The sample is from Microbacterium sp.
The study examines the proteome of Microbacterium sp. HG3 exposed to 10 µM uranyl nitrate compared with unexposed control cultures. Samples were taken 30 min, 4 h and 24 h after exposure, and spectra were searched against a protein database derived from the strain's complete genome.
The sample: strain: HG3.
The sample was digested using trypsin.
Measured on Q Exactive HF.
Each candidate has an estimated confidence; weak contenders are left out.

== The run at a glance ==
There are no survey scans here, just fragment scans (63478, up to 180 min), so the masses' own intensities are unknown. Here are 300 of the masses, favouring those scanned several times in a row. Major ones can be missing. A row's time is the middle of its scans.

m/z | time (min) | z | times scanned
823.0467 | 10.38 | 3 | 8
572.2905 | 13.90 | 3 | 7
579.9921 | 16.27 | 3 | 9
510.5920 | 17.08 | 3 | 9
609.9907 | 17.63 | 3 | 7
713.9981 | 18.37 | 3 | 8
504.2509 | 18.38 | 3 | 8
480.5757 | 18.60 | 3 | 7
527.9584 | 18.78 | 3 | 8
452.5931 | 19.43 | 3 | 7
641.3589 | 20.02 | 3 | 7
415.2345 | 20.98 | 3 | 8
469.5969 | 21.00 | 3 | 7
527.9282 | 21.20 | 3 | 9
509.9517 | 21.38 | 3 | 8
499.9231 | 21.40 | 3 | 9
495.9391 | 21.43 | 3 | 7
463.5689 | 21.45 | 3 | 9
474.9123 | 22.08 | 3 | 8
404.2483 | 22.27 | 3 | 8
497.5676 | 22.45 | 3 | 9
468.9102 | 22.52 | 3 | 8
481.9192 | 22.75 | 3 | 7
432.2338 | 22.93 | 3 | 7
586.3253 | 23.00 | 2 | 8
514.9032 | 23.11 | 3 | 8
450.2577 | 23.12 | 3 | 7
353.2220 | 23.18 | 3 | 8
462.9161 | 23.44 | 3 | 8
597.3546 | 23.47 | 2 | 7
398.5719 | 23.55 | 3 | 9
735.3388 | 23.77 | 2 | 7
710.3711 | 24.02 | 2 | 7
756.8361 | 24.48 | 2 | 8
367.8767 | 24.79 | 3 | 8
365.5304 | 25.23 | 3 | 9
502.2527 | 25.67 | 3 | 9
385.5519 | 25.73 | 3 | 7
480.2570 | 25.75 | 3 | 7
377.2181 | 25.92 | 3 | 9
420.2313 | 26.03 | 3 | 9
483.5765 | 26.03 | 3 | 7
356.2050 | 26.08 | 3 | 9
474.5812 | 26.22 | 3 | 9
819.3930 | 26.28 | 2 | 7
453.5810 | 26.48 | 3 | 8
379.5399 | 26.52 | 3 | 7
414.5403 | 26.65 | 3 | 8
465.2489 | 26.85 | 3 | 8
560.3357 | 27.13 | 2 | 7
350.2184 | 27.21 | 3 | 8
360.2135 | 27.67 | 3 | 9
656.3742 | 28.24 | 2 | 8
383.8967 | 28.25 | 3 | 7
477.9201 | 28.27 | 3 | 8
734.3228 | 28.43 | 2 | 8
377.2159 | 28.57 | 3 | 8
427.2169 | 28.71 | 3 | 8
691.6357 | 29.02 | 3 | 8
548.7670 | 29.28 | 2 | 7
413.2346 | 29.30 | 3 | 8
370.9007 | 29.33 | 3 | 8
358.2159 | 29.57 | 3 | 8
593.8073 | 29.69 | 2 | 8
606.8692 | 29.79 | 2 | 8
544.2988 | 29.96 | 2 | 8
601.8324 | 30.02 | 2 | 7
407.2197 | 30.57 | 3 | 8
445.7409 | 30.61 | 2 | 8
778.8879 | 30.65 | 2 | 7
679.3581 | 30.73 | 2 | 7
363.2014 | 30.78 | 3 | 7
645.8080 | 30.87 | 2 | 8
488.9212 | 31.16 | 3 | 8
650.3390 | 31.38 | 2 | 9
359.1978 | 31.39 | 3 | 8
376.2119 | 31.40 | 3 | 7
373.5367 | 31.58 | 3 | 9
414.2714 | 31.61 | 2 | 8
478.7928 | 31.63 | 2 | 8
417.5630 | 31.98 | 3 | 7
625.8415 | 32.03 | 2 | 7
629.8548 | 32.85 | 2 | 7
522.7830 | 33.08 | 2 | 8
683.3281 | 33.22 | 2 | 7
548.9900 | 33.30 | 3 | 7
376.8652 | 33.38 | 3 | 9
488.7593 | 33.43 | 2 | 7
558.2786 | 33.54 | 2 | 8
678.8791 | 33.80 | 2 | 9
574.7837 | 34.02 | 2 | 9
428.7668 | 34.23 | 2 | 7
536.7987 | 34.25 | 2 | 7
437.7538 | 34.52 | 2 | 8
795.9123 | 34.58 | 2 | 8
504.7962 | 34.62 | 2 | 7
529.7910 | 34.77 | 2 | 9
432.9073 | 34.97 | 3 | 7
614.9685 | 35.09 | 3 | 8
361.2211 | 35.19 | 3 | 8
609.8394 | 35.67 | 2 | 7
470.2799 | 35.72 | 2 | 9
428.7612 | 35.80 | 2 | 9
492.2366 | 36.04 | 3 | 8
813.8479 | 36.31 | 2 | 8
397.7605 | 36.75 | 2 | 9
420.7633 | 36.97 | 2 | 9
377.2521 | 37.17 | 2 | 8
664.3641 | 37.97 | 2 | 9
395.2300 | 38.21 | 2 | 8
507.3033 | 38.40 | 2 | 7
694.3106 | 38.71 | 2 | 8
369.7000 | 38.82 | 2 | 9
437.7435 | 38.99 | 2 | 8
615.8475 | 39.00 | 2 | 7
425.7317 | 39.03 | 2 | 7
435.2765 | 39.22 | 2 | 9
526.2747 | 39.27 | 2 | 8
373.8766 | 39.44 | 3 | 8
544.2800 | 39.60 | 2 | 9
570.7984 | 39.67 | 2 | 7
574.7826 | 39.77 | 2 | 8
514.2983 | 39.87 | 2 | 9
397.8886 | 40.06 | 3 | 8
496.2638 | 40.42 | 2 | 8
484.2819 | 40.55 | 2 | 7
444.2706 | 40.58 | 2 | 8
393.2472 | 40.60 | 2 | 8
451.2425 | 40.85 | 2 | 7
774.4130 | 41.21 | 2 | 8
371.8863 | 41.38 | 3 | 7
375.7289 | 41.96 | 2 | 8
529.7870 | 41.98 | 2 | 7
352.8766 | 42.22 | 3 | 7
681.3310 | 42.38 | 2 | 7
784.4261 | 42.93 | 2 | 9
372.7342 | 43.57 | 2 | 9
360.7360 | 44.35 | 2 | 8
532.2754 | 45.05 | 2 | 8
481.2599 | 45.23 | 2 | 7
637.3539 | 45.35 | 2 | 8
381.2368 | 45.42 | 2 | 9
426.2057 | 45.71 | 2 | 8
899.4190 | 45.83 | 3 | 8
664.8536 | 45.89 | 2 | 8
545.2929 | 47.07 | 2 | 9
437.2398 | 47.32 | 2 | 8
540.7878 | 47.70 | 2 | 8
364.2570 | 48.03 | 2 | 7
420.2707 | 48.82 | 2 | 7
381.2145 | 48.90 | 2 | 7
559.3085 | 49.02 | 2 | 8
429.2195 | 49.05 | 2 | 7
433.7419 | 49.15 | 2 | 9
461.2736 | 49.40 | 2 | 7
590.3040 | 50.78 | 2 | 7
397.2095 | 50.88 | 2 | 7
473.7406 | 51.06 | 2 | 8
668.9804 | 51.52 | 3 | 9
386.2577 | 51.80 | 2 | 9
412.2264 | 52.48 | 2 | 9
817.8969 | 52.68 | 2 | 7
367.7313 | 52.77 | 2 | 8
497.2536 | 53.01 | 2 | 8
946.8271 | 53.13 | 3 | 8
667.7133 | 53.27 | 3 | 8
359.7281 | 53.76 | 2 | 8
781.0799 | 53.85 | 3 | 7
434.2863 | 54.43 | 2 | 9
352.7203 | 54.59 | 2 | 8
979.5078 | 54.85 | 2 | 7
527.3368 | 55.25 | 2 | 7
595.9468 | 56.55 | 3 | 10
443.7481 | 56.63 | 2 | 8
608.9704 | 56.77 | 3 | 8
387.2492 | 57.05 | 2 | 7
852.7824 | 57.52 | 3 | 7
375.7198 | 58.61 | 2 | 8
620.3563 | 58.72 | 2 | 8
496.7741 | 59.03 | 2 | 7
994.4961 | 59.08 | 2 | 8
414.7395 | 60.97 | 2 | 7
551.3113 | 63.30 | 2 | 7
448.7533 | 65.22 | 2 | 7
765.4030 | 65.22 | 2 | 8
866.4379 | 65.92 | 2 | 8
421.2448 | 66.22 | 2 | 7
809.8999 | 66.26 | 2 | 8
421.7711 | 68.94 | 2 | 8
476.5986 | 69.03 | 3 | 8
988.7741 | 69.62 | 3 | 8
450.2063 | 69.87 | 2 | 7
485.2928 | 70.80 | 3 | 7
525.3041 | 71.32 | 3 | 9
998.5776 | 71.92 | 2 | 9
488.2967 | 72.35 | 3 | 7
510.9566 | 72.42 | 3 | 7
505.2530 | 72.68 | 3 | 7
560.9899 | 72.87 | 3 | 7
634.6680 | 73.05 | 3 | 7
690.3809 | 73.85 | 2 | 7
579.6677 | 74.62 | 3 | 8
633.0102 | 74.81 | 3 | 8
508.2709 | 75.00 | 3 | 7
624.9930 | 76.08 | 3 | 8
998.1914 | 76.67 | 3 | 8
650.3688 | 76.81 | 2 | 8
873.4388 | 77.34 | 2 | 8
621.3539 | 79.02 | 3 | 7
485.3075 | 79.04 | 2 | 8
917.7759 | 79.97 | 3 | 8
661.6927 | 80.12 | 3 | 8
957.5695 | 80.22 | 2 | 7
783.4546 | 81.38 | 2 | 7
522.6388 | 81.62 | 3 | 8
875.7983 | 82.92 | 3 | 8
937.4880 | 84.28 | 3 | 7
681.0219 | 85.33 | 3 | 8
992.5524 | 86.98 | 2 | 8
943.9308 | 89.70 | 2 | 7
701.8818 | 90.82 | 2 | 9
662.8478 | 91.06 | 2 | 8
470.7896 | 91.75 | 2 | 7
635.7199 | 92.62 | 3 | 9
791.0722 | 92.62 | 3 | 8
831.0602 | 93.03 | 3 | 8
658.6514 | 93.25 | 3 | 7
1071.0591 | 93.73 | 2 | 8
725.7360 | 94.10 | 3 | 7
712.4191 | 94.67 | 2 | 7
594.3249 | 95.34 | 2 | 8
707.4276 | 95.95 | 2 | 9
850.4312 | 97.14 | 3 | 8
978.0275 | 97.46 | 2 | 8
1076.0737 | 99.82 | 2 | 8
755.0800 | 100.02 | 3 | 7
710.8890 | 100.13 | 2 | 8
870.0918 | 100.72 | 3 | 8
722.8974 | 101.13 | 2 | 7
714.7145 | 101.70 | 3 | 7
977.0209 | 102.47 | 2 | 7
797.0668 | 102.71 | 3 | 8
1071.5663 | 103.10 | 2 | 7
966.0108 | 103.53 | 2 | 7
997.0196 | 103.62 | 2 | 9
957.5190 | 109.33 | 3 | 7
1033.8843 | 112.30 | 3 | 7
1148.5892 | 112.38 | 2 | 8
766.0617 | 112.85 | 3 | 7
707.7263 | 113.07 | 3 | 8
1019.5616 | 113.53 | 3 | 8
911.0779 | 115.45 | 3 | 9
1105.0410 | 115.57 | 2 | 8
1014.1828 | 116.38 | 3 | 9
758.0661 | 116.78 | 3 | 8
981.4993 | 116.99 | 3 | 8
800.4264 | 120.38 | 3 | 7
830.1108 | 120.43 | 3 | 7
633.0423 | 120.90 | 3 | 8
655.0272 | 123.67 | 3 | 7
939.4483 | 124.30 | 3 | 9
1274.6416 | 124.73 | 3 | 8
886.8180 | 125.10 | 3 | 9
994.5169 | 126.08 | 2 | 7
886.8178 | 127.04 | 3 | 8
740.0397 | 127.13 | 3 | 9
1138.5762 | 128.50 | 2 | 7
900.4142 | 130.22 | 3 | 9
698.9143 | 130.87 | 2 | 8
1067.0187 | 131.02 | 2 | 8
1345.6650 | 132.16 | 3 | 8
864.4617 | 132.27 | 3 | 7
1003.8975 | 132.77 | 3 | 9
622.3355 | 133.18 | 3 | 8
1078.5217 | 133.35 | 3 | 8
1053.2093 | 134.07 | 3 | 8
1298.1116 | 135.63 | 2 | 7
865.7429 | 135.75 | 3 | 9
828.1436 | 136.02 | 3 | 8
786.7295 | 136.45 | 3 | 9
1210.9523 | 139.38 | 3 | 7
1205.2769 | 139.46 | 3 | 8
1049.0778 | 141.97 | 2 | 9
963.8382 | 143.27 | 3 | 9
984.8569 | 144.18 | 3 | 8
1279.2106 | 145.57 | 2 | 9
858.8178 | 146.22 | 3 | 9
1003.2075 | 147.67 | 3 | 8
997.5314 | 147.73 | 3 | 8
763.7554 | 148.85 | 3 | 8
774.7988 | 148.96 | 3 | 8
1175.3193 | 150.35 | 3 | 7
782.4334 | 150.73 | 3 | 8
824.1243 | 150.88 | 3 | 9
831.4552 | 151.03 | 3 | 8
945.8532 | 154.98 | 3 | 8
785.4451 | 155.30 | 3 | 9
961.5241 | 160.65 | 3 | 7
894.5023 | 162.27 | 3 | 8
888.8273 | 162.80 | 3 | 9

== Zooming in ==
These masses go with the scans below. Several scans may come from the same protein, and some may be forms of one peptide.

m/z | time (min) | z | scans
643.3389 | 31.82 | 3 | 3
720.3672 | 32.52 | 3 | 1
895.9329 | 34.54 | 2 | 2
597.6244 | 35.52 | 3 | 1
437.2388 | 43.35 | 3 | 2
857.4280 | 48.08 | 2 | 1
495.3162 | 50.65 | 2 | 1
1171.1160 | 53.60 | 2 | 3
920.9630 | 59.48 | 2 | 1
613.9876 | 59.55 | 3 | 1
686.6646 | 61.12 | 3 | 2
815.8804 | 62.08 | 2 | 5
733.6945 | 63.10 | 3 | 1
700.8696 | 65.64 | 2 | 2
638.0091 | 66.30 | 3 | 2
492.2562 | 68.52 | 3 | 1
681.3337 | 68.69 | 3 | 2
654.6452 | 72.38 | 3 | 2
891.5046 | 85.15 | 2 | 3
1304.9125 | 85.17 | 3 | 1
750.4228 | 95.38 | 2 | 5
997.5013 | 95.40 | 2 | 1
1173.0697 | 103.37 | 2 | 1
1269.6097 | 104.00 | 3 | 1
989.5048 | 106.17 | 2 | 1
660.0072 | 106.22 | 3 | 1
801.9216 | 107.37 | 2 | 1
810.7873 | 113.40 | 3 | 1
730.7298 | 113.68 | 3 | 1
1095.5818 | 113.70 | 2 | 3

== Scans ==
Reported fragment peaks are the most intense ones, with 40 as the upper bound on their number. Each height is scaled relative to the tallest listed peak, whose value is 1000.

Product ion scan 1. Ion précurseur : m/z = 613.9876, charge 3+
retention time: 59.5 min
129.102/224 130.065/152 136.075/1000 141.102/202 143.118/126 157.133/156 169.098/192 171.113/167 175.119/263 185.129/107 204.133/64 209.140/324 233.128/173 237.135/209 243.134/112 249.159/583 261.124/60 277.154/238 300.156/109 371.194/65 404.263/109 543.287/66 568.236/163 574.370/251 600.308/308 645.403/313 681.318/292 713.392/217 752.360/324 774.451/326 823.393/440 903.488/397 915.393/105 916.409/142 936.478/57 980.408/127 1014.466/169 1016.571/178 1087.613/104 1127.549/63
Peaks accounted for:
204.133,y2 +GK
543.287,y6
600.308,y7 +G
713.392,y8 +L
915.393,b7
1014.466,b8 +V
1127.549,b9 +I
129.102,y1-H2O
Peptide: VDDDQRWVILGPNGAGK (fairly confident, 90%)
Source protein: ABC transporter ATP-binding protein (NMQ05_08180, A0ACD4BAW6, Microbacterium maritypicum)
Probably mixed in: HVSDELAAIEEAGLTKR, 3+, precursor 613.66. Ions: y1 175.119, b2 237.135, y3 404.263, b5 568.236, y6 645.403, b6 681.318, b7 752.360, b8 823.393, y8 903.488, b9 936.478, y9 1016.571, y10 1087.613

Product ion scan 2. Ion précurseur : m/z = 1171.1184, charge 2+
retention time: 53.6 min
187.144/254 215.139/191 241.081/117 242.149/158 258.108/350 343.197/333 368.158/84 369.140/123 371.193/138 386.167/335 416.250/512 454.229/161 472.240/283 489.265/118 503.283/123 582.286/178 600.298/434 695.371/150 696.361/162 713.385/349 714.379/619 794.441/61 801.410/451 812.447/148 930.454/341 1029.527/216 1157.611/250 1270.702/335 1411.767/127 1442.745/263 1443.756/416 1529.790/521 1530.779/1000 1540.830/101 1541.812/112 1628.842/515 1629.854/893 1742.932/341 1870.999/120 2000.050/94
Peaks accounted for:
416.250,y4
503.283,y5 +S
714.379,y7 +PN
801.410,y8 +S
930.454,y9 +E
1029.527,y10 +V
1157.611,y11 +K
1270.702,y12 +I
1442.745,y14 +GD
1529.790,y15 +S
1628.842,y16 +V
215.139,b2 +TL
343.197,b3 +Q
472.240,b4 +E
600.298,b5 +Q
713.385,b6 +I
812.447,b7 +V
1411.767,b13
1540.830,b14 +E
454.229,b4-H2O
582.286,b5-H2O
695.371,b6-H2O
696.361,b6-NH3
794.441,b7-H2O
187.144,a2
242.149,internal LQ
258.108,internal QE
368.158,internal QEQ-H2O
371.193,internal LQE
386.167,internal QEQ
1443.756,y14 M+1
1629.854,y16 M+1
Peptide: TLQEQIVSGDIKVESPNSPTAK (confident, 99%)

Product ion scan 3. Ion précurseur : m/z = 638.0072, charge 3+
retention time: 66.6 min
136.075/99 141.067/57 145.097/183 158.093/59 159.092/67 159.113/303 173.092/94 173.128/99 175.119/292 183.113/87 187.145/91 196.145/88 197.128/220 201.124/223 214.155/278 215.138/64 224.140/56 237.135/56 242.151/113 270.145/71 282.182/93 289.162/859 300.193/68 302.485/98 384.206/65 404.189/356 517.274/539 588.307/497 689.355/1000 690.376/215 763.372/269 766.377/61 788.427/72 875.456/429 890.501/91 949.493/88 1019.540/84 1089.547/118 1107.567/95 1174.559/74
Peaks accounted for:
175.119,y1 +R
289.162,y3 +GG
404.189,y4 +D
517.274,y5 +I
588.307,y6 +A
689.355,y7 +T
788.427,y8 +V
875.456,y9 +S
242.151,b2 +QL
158.093,y1-NH3
224.140,b2-H2O
949.493,b9-NH3
1019.540,b10-H2O
1107.567,b11-NH3
214.155,a2
145.097,internal TA-CO
173.092,internal TA
173.128,internal VT-CO
183.113,internal VT-H2O
201.124,internal VT
384.206,internal VFH
Peptide: QLVFHLGNGASVTAIDGGR (fairly confident, 85%); QIVFHLGNGASVTAIDGGR (doubtful, 10%)
I/L variants: identical fragment masses.
Source protein: Acetate kinase (NMQ05_13995, A0ACD4B3E9, Microbacterium maritypicum)

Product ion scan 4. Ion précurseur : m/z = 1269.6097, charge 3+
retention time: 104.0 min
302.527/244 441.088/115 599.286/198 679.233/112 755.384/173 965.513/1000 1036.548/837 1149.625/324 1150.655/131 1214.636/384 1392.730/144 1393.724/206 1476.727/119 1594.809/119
Peaks accounted for: no ion series assigned
Peptide: none found

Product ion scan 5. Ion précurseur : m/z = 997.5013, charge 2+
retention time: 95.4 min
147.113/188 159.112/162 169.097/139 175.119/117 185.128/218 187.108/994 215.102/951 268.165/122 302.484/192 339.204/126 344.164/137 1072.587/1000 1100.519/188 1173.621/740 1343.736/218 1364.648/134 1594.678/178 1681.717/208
Peaks accounted for:
175.119,y1 +R
1072.587,y10
1173.621,y11 +T
1343.736,y13 +GL
187.108,b2 +SV
169.097,b2-H2O
159.112,a2
Peptide: SVETSM[Oxidation]GLTPLEGLVMGTR (fairly confident, 90%)
Source protein: Acetate kinase (NMQ05_13995, A0ACD4B3E9, Microbacterium maritypicum)

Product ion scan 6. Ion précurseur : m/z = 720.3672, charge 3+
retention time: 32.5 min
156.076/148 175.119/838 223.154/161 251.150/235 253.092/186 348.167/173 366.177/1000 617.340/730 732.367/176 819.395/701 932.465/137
Peaks accounted for:
175.119,y1 +R
617.340,y5
732.367,y6 +D
819.395,y7 +S
932.465,y8 +L
366.177,b3 +LDH
348.167,b3-H2O
223.154,internal HL-CO
251.150,internal HL
253.092,internal DH
Peptide: LDHLADRTFGTLSDGEQKR (fairly confident, 90%)
Source protein: ABC transporter ATP-binding protein (NMQ05_08180, A0ACD4BAW6, Microbacterium maritypicum)

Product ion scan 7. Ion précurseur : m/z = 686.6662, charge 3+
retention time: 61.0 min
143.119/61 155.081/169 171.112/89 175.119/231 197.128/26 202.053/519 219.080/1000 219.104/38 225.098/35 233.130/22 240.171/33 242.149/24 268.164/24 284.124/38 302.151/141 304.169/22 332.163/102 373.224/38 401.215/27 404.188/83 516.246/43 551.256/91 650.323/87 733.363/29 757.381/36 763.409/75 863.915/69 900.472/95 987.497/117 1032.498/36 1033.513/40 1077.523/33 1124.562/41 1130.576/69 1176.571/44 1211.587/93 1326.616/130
Peaks accounted for:
175.119,y1 +R
404.188,y4 +GGD
551.256,y5 +F
650.323,y6 +V
763.409,y7 +L
900.472,y8 +H
987.497,y9 +S
1124.562,y10 +H
1211.587,y11 +S
1326.616,y12 +D
863.915,y16(2+)
219.080,b2 +AM[Oxidation]
332.163,b3 +I
155.081,b2-CH4SO
268.164,b3-CH4SO
304.169,a3
225.098,internal SH
302.151,internal PGF
401.215,internal PGFV
516.246,internal PGFVD
Peptide: AM[Oxidation]IPGFVDSHSHLVFGGDR (confident, 99%)

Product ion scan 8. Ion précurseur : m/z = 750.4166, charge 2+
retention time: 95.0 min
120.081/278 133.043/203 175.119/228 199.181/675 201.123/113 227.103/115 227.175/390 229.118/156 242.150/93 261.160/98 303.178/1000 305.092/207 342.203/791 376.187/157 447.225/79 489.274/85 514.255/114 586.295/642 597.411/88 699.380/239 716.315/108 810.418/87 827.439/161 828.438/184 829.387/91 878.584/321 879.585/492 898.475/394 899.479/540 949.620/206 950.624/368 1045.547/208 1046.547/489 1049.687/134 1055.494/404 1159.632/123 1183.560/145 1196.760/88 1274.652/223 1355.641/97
Peaks accounted for:
175.119,y1 +R
303.178,y2 +Q
586.295,y5 +PAD
699.380,y6 +L
827.439,y7 +Q
898.475,y8 +A
1045.547,y9 +F
227.175,b2 +LL
342.203,b3 +D
810.418,y7-NH3
199.181,a2
201.123,internal LD-CO
229.118,internal LD
242.150,internal QL
261.160,internal LF
376.187,internal DLF
447.225,internal DLFA
489.274,internal LDLF
120.081,immonium F
Peptide: LLDLFAQLPADQR (confident, 99%)
Probably mixed in: SGC[Carbamidomethyl]FVAPAIPVLLR, 2+, precursor 750.42. Ions: b3 305.092, y5 597.411, y8 878.584, y9 949.620

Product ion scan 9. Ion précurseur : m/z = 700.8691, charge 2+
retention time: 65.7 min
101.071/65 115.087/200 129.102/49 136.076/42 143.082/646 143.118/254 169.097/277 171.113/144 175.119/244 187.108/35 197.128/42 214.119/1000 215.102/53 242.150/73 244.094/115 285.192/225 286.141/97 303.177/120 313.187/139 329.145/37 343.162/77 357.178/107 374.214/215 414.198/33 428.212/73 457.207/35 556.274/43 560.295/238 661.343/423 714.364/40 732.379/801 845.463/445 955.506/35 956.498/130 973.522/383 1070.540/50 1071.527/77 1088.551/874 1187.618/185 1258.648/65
Peaks accounted for:
175.119,y1 +R
303.177,y2 +Q
374.214,y3 +A
560.295,y4 +W
661.343,y5 +T
732.379,y6 +A
845.463,y7 +L
973.522,y8 +Q
1088.551,y9 +D
1187.618,y10 +V
1258.648,y11 +A
143.082,b2 +AA
214.119,b3 +A
313.187,b4 +V
428.212,b5 +D
556.274,b6 +Q
714.364,y6-H2O
955.506,y8-H2O
956.498,y8-NH3
1070.540,y9-H2O
1071.527,y9-NH3
115.087,a2
285.192,a4
143.118,internal AV-CO
171.113,internal AV
187.108,internal VD-CO
215.102,internal VD
242.150,internal QL
244.094,internal DQ
286.141,internal AVD
343.162,internal VDQ
357.178,internal DQL
414.198,internal AVDQ
101.071,immonium Q
Peptide: AAAVDQLATWAQR (confident, 99%)

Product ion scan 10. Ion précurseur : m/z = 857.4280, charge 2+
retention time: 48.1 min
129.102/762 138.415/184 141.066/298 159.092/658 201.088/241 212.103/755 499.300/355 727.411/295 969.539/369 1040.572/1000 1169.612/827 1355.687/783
Peaks accounted for:
499.300,y4
727.411,y6 +LD
969.539,y8 +EL
1040.572,y9 +A
1169.612,y10 +E
1355.687,y11 +W
129.102,y1-H2O
141.066,b2-H2O
212.103,b3-H2O
201.088,internal AE
159.092,immonium W
Peptide: GTAEWEAELLDSHKK (fairly confident, 90%)

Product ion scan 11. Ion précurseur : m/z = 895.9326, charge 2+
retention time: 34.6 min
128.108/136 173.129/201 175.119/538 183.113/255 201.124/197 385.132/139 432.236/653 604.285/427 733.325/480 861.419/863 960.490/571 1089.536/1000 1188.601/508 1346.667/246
Peaks accounted for:
175.119,y1 +R
432.236,y3 +AW
604.285,y5 +GD
733.325,y6 +E
861.419,y7 +K
960.490,y8 +V
1089.536,y9 +E
1188.601,y10 +V
1346.667,y12 +GT
201.124,b2 +VT
183.113,b2-H2O
173.129,a2
Peptide: VTEDGTVEVKEGDAWR (confident, 99%)

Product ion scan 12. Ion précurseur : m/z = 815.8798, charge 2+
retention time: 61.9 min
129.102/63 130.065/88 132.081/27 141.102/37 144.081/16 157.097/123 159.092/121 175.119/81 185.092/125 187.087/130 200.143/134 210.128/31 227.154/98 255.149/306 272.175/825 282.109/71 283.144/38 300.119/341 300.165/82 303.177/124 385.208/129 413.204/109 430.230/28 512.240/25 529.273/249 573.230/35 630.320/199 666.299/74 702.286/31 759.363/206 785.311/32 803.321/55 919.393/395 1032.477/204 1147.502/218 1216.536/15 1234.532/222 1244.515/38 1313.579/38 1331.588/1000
Peaks accounted for:
175.119,y1 +R
303.177,y3 +GA
529.273,y5 +PE
630.320,y6 +T
759.363,y7 +E
919.393,y8 +C[Carbamidomethyl]
1032.477,y9 +L
1147.502,y10 +D
1234.532,y11 +S
1331.588,y12 +P
666.299,y12(2+)
1216.536,y11-H2O
1313.579,y12-H2O
272.175,a2
157.097,internal PS-CO
185.092,internal PS
282.109,internal PSD-H2O
300.119,internal PSD
413.204,internal IPSD
573.230,internal PSDLC[Carbamidomethyl]
159.092,immonium W
Peptide: WIPSDLC[Carbamidomethyl]ETPEGAR (confident, 99%)

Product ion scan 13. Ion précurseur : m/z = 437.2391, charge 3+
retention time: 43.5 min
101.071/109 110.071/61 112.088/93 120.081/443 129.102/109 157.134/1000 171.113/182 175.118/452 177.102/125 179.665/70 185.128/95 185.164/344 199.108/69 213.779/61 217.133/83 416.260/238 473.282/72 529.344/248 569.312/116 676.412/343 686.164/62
Peaks accounted for:
175.118,y1 +R
416.260,y3 +LQ
473.282,y4 +G
185.128,b2 +AL
157.134,a2
171.113,internal LG
101.071,immonium Q
112.088,immonium R-NH3
120.081,immonium F
Peptide: ALGFRYEGLQR (leaning, 70%); something unlisted (doubtful, 30%)
Source protein: GNAT family N-acetyltransferase (PWF71_11560, A0AAJ5SHK7, Microbacterium maritypicum), if the peptide is right

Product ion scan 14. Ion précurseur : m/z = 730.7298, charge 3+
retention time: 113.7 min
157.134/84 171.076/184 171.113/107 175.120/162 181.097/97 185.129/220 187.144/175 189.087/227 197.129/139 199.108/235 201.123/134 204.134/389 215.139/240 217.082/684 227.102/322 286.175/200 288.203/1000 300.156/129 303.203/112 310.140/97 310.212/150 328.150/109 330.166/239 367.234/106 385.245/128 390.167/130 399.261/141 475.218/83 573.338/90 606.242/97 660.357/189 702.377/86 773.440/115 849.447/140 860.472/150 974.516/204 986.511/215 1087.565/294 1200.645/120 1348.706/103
Peaks accounted for:
204.134,y2 +GK
303.203,y3 +V
660.357,y6 +EDL
773.440,y7 +I
860.472,y8 +S
215.139,b2 +LT
399.261,b4 +LA
974.516,b9
286.175,y3-NH3
197.129,b2-H2O
310.212,b3-H2O
187.144,a2
385.245,internal TLAV
390.167,internal PEY
606.242,internal PEYSE
Peptide: LTLAVPEYSELNSIEDLVGK (fairly confident, 90%)
Probably mixed in: TDIADPTEFLTHFEGLDLR, 3+, precursor 730.69. Ions: y1 175.120, b2 217.082, y2 288.203, b3 330.166, y5 573.338, y6 702.377, y7 849.447, y8 986.511, y10 1200.645

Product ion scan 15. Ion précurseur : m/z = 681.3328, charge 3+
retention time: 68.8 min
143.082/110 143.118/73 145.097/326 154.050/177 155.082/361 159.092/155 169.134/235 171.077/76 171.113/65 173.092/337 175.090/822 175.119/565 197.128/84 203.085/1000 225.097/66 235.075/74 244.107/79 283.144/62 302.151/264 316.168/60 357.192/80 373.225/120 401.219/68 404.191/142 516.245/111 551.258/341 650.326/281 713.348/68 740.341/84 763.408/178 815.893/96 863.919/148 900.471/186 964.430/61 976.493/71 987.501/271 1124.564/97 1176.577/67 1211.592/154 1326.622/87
Relative to scan 7, the neutral mass is about 16.00 Da lighter. Recurring here: scan 7's y6, y7, y8, y9, y10, y11, y12 and y16(2+). Shifted by that mass: that scan's b2 to 203.085, b3 to 316.168.
Peaks accounted for:
175.119,y1 +R
404.191,y4 +GGD
551.258,y5 +F
650.326,y6 +V
763.408,y7 +L
900.471,y8 +H
987.501,y9 +S
1124.564,y10 +H
1211.592,y11 +S
1326.622,y12 +D
713.348,y13(2+) +V
863.919,y16(2+) +PGF
203.085,b2 +AM
316.168,b3 +I
175.090,a2
155.082,internal PG
225.097,internal SH
302.151,internal PGF
401.219,internal PGFV
516.245,internal PGFVD
Peptide: AMIPGFVDSHSHLVFGGDR (confident, 99%)

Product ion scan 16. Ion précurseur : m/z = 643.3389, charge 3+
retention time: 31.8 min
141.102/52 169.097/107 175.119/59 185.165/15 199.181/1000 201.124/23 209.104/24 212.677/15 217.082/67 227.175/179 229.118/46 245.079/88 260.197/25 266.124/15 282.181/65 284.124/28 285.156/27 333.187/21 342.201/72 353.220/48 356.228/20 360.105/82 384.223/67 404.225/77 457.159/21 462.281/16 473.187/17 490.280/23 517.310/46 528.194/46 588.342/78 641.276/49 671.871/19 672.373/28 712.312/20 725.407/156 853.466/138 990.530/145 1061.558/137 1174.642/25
Peaks accounted for:
175.119,y1 +R
333.187,y3 +AS
404.225,y4 +A
517.310,y5 +L
588.342,y6 +A
725.407,y7 +H
853.466,y8 +Q
990.530,y9 +H
1061.558,y10 +A
1174.642,y11 +L
671.871,y13(2+) +PA
227.175,b2 +LI
342.201,b3 +D
199.181,a2
141.102,internal PA-CO
169.097,internal PA
201.124,internal ID-CO
209.104,internal AH
217.082,internal DE-CO
229.118,internal ID
245.079,internal DE
266.124,internal HQ
282.181,internal PAL
284.124,internal DPA
353.220,internal PALA
360.105,internal DED
457.159,internal DEDP
473.187,internal IDED
490.280,internal PALAH
672.373,y13(2+) M+1
Peptide: LIDEDPALAHQHALAASR (confident, 99%)
Source protein: Uncharacterized protein (NS220_13970, A0A147EUG3, Microbacterium testaceum)

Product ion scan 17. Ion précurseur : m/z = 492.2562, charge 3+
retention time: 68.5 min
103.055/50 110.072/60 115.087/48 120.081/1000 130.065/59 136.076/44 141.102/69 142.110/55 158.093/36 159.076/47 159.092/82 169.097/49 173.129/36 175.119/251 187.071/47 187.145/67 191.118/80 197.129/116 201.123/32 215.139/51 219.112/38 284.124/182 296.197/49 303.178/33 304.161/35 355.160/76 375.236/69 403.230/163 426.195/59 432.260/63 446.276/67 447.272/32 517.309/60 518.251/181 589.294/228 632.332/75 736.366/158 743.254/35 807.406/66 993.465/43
Peaks accounted for:
175.119,y1 +R
304.161,y2 +E
403.230,y3 +V
589.294,y5 +AD
736.366,y6 +F
807.406,y7 +A
993.465,y9 +DA
215.139,b2 +IT
158.093,y1-NH3
197.129,b2-H2O
296.197,b3-H2O
187.145,a2
141.102,internal PA-CO
159.076,internal AD-CO
169.097,internal PA
173.129,internal TV-CO
187.071,internal AD
191.118,internal AF-CO
201.123,internal TV
219.112,internal AF
284.124,internal PAD
355.160,internal PADA
426.195,internal PADAA
120.081,immonium F
Peptide: ITVPADAAFADVER (confident, 99%)

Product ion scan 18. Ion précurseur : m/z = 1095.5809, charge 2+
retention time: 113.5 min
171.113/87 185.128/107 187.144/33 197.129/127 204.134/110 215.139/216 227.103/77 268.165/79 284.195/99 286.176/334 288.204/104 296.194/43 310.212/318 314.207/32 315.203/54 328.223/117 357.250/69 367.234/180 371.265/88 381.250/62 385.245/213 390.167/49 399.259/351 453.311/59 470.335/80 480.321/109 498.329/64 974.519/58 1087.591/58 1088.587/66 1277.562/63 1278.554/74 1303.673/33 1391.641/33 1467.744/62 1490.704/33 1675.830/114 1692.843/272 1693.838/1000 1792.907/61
Same neutral mass as scan 14, in a different charge state and at about the same time. The peaks in common include that scan's b2, b4, b9 and y2.
Peaks accounted for:
204.134,y2 +GK
1087.591,y10
1303.673,y12 +SE
1692.843,y15 +PEY
215.139,b2 +LT
328.223,b3 +L
399.259,b4 +A
498.329,b5 +V
974.519,b9
286.176,y3-NH3
197.129,b2-H2O
310.212,b3-H2O
381.250,b4-H2O
480.321,b5-H2O
187.144,a2
371.265,a4
470.335,a5
171.113,internal AV
185.128,internal LA
227.103,internal PE
268.165,internal AVP
284.195,internal LAV
385.245,internal TLAV
390.167,internal PEY
1088.587,y10 M+1
Peptide: LTLAVPEYSELNSIEDLVGK (fairly confident, 90%)

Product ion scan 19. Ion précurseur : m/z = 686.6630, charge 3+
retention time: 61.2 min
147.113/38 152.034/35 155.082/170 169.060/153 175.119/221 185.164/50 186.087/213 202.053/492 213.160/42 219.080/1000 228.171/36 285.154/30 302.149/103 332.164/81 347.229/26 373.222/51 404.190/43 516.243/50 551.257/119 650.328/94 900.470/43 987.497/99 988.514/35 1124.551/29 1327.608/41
The same precursor as scan 7 and at about the same time. Recurring here: scan 7's b3, y1, y4, y5, y6, y8, y9 and y10.
Peaks accounted for:
175.119,y1 +R
404.190,y4 +GGD
551.257,y5 +F
650.328,y6 +V
900.470,y8 +HL
987.497,y9 +S
1124.551,y10 +H
219.080,b2 +AM[Oxidation]
332.164,b3 +I
155.082,b2-CH4SO
185.164,internal LV-CO
213.160,internal LV
302.149,internal PGF
516.243,internal PGFVD
Peptide: AM[Oxidation]IPGFVDSHSHLVFGGDR (fairly confident, 90%)

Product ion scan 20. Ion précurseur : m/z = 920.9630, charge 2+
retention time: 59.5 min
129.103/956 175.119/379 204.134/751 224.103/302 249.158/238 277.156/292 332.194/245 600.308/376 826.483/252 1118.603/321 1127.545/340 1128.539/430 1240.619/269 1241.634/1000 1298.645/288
Compared with scan 1, the neutral mass is about 0.97 Da heavier. Shared peaks include that scan's y2 and y7. Shifted by that mass: that scan's b9 to 1128.539.
Peaks accounted for:
204.134,y2 +GK
332.194,y4 +GA
600.308,y7 +GPN
826.483,y9 +IL
1128.539,b9
1241.634,b10 +L
1298.645,b11 +G
129.103,y1-H2O
Peptide: VDDDQ[Deamidated]RWVILGPNGAGK (leaning, 80%); something unlisted (doubtful, 20%)
Source protein: ABC transporter ATP-binding protein (NMQ05_08180, A0ACD4BAW6, Microbacterium maritypicum), if the peptide is right

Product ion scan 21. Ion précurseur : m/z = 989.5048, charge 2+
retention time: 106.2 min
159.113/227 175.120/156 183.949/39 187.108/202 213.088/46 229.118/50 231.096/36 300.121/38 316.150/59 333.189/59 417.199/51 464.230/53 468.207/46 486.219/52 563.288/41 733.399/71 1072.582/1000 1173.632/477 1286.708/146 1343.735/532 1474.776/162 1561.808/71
Compared with scan 5, the neutral mass is about 15.99 Da lighter. The peaks in common include scan 5's b2, y1, y10, y11 and y13.
Peaks accounted for:
175.120,y1 +R
333.189,y3 +GT
464.230,y4 +M
563.288,y5 +V
733.399,y7 +GL
1072.582,y10 +PLE
1173.632,y11 +T
1286.708,y12 +L
1343.735,y13 +G
1474.776,y14 +M
1561.808,y15 +S
187.108,b2 +SV
316.150,b3 +E
417.199,b4 +T
486.219,b5-H2O
159.113,a2
213.088,internal ET-H2O
229.118,internal VE
231.096,internal ET
Peptide: SVETSMGLTPLEGLVMGTR (confident, 99%)
Source protein: Acetate kinase (NMQ05_13995, A0ACD4B3E9, Microbacterium maritypicum)

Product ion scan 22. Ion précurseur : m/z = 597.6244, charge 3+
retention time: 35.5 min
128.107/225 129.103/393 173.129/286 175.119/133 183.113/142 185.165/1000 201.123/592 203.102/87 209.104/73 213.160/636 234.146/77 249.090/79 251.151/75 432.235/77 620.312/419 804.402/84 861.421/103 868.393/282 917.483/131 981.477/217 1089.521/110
Same neutral mass as scan 11, in a different charge state. Recurring here: that scan's b2, y1, y3 and y7.
Peaks accounted for:
175.119,y1 +R
432.235,y3 +AW
861.421,y7
201.123,b2 +VT
183.113,b2-H2O
173.129,a2
Peptide: VTEDGTVEVKEGDAWR (fairly confident, 90%)

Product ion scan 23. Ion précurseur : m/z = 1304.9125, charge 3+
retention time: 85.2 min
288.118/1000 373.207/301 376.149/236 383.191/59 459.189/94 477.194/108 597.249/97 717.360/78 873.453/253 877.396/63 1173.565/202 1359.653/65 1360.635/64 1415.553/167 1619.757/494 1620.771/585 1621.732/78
Peaks accounted for:
717.360,y5
873.453,y7 +GV
1173.565,y10 +GQD
1359.653,y11 +W
1619.757,y13 +PY
288.118,b3 +TEG
877.396,b8
383.191,b4-H2O
376.149,internal PDY
477.194,internal PDYT
1620.771,y13 M+1
Peptide: TEGLPDYTPPSDADSM[Oxidation]GGGESNVPYWGQDGVHEIYR (tentative, 60%); something unlisted (tentative, 40%)

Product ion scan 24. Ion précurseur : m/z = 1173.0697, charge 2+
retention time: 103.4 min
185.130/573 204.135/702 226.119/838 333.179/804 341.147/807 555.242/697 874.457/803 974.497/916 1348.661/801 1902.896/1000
Peaks accounted for:
204.135,y2 +GK
333.179,y3 +E
874.457,y8
185.130,b2 +AL
341.147,internal PQD
555.242,internal PQDVD
Peptide: ALTGTPQDVDMGWVDVDLVEGK (tentative, 60%); something unlisted (tentative, 40%)

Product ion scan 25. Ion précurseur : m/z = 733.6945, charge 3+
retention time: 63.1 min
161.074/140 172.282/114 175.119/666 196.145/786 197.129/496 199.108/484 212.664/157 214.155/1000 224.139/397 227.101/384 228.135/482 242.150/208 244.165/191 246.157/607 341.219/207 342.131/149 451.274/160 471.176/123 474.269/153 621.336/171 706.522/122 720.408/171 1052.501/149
Peaks accounted for: no ion series assigned
Peptide: no peptide assigned

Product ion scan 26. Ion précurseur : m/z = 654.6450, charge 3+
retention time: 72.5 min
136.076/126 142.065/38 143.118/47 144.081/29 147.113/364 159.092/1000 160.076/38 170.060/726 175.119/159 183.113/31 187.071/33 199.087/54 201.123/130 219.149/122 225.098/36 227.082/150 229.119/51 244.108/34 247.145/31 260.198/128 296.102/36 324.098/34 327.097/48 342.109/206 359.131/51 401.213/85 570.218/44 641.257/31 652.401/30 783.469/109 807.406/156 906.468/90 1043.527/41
Peaks accounted for:
147.113,y1 +K
260.198,y2 +L
807.406,y7
906.468,y8 +V
1043.527,y9 +H
244.108,b2 +WG
359.131,b3 +D
187.071,internal DA
201.123,internal DL-CO
229.119,internal DL
159.092,immonium W
Peptide: WGDLDAFNHVNNTSMLK (fairly confident, 90%)
Source protein: Thioesterase family protein (PWF71_08680, A0AAJ5VEF5, Microbacterium maritypicum)

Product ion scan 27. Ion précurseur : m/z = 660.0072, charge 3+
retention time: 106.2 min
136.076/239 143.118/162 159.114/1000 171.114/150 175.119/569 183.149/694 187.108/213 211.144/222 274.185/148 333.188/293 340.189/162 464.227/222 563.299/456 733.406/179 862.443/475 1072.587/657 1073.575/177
Same neutral mass as scan 21, at another charge and at about the same time. Recurring here: scan 21's b2, y1, y3, y4, y5, y7 and y10.
Peaks accounted for:
175.119,y1 +R
333.188,y3 +GT
464.227,y4 +M
563.299,y5 +V
733.406,y7 +GL
862.443,y8 +E
1072.587,y10 +PL
187.108,b2 +SV
159.114,a2
143.118,internal GL-CO
171.114,internal GL
183.149,internal PL-CO
211.144,internal PL
340.189,internal PLE
Peptide: SVETSMGLTPLEGLVMGTR (fairly confident, 90%)
Source protein: Acetate kinase (NMQ05_13995, A0ACD4B3E9, Microbacterium maritypicum)

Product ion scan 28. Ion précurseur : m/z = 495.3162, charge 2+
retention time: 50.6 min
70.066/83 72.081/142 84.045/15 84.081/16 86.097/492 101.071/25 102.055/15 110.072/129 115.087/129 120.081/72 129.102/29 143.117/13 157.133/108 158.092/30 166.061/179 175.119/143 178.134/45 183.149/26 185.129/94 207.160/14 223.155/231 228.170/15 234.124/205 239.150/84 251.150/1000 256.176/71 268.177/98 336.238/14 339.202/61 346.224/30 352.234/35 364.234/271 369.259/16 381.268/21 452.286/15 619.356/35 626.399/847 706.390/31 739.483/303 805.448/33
Peaks accounted for:
175.119,y1 +R
626.399,y5
739.483,y6 +I
251.150,b2 +LH
364.234,b3 +I
158.092,y1-NH3
346.224,b3-H2O
223.155,a2
336.238,a3
339.202,internal PIQ
452.286,internal IPIQ
70.066,immonium P
84.045,immonium Q-NH3
86.097,immonium L/I
101.071,immonium Q
110.072,immonium H
Peptide: LHIPIQLR (fairly confident, 90%)
Source protein: Thioesterase family protein (PWF71_08680, A0AAJ5VEF5, Microbacterium maritypicum)

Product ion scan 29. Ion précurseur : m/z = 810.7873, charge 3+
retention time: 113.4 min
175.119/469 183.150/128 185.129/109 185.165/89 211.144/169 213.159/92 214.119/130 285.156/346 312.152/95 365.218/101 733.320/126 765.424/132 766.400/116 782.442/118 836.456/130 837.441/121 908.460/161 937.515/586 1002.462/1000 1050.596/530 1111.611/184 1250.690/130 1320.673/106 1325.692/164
Peaks accounted for:
175.119,y1 +R
765.424,y7
836.456,y8 +A
937.515,y9 +T
1050.596,y10 +L
1250.690,y12 +TV
Peptide: RVPRDETVLNTVLTAAYSVLGR (fairly confident, 90%)
Source protein: ABC transporter ATP-binding protein (NMQ05_08180, A0ACD4BAW6, Microbacterium maritypicum)

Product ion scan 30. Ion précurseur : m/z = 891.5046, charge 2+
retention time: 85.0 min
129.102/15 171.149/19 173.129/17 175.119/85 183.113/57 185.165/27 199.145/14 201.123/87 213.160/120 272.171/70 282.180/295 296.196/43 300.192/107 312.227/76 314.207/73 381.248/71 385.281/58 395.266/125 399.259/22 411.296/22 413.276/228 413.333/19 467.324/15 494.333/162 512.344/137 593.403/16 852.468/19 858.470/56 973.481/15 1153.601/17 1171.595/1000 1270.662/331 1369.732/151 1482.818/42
Peaks accounted for:
175.119,y1 +R
858.470,y7
1171.595,y10 +PTD
1270.662,y11 +V
1369.732,y12 +V
1482.818,y13 +L
201.123,b2 +VT
300.192,b3 +V
413.276,b4 +L
512.344,b5 +V
183.113,b2-H2O
282.180,b3-H2O
395.266,b4-H2O
494.333,b5-H2O
593.403,b6-H2O
173.129,a2
385.281,a4
171.149,internal VV-CO
185.165,internal VL-CO
199.145,internal VV
213.160,internal VL
296.196,internal VVP
312.227,internal VLV
314.207,internal TVL
411.296,internal VLVV
Peptide: VTVLVVPTDEELQIAR (confident, 99%)
Source protein: Acetate kinase (NMQ05_13995, A0ACD4B3E9, Microbacterium maritypicum)

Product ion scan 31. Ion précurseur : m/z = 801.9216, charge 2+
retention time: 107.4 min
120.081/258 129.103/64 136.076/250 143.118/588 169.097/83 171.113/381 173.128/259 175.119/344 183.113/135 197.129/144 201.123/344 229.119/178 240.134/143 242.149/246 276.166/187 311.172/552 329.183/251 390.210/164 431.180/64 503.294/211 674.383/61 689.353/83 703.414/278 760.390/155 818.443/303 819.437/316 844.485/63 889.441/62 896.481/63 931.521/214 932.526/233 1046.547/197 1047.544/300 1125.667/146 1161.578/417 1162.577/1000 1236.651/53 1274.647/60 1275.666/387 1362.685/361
Peaks accounted for:
175.119,y1 +R
276.166,y2 +T
390.210,y3 +N
503.294,y4 +L
703.414,y6 +SL
818.443,y7 +D
931.521,y8 +L
1046.547,y9 +D
1161.578,y10 +D
1274.647,y11 +I
242.149,b3 +AGL
329.183,b4 +S
311.172,b4-H2O
431.180,internal SIDD
932.526,y8 M+1
Peptide: AGLSIDDLDSLLNTR (confident, 99%)
Source protein: Acetate kinase (NMQ05_13995, A0ACD4B3E9, Microbacterium maritypicum)

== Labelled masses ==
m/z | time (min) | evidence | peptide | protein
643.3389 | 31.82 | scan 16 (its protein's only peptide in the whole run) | LIDEDPALAHQHALAASR | Uncharacterized protein (A0A147EUG3) (rests on one peptide)
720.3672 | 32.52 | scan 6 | LDHLADRTFGTLSDGEQKR | ABC transporter ATP-binding protein (A0ACD4BAW6)
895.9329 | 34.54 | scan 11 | VTEDGTVEVKEGDAWR | -
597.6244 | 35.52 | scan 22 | VTEDGTVEVKEGDAWR | -
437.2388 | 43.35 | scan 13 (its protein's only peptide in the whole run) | ALGFRYEGLQR (uncertain) | GNAT family N-acetyltransferase (A0AAJ5SHK7), if the peptide is right (rests on one peptide)
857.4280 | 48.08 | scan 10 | GTAEWEAELLDSHKK | -
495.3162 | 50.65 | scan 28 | LHIPIQLR | Thioesterase family protein (A0AAJ5VEF5)
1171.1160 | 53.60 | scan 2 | TLQEQIVSGDIKVESPNSPTAK | -
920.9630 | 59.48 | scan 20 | VDDDQ[Deamidated]RWVILGPNGAGK (uncertain) | ABC transporter ATP-binding protein (A0ACD4BAW6), if the peptide is right
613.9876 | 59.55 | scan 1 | VDDDQRWVILGPNGAGK | ABC transporter ATP-binding protein (A0ACD4BAW6)
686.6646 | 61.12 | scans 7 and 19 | AM[Oxidation]IPGFVDSHSHLVFGGDR | -
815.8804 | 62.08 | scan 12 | WIPSDLC[Carbamidomethyl]ETPEGAR | -
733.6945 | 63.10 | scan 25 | unknown | -
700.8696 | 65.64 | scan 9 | AAAVDQLATWAQR | -
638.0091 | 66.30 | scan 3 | QLVFHLGNGASVTAIDGGR | Acetate kinase (A0ACD4B3E9)
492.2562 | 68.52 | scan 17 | ITVPADAAFADVER | -
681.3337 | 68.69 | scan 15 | AMIPGFVDSHSHLVFGGDR | -
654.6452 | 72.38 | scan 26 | WGDLDAFNHVNNTSMLK | Thioesterase family protein (A0AAJ5VEF5)
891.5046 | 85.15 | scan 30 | VTVLVVPTDEELQIAR | Acetate kinase (A0ACD4B3E9)
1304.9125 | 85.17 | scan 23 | TEGLPDYTPPSDADSM[Oxidation]GGGESNVPYWGQDGVHEIYR (uncertain) | -
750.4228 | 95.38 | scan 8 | LLDLFAQLPADQR | -
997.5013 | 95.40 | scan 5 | SVETSM[Oxidation]GLTPLEGLVMGTR | Acetate kinase (A0ACD4B3E9)
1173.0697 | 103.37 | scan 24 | ALTGTPQDVDMGWVDVDLVEGK (uncertain) | -
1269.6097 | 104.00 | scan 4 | unknown | -
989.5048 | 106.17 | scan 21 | SVETSMGLTPLEGLVMGTR | Acetate kinase (A0ACD4B3E9)
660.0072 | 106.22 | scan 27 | SVETSMGLTPLEGLVMGTR | Acetate kinase (A0ACD4B3E9)
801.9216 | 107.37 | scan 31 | AGLSIDDLDSLLNTR | Acetate kinase (A0ACD4B3E9)
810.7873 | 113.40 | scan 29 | RVPRDETVLNTVLTAAYSVLGR | ABC transporter ATP-binding protein (A0ACD4BAW6)
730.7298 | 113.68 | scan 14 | LTLAVPEYSELNSIEDLVGK | -
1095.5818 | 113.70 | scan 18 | LTLAVPEYSELNSIEDLVGK | -

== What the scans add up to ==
- Scans 1, 6 and 29: 3 peptides of ABC transporter ATP-binding protein (NMQ05_08180, A0ACD4BAW6, Microbacterium maritypicum). These scans cover residues 27-43, 90-111 and 133-151 of its 261 residues. Scan 20 may belong here too.
- Scans 3, 5, 21, 27, 30 and 31: 4 peptides of Acetate kinase (NMQ05_13995, A0ACD4B3E9, Microbacterium maritypicum). These scans cover residues 214-251, 267-281 and 385-400 of its 406 residues.
- Scans 26 and 28: 2 peptides of Thioesterase family protein (PWF71_08680, A0AAJ5VEF5, Microbacterium maritypicum). These scans cover residues 9-33 of its 161 residues.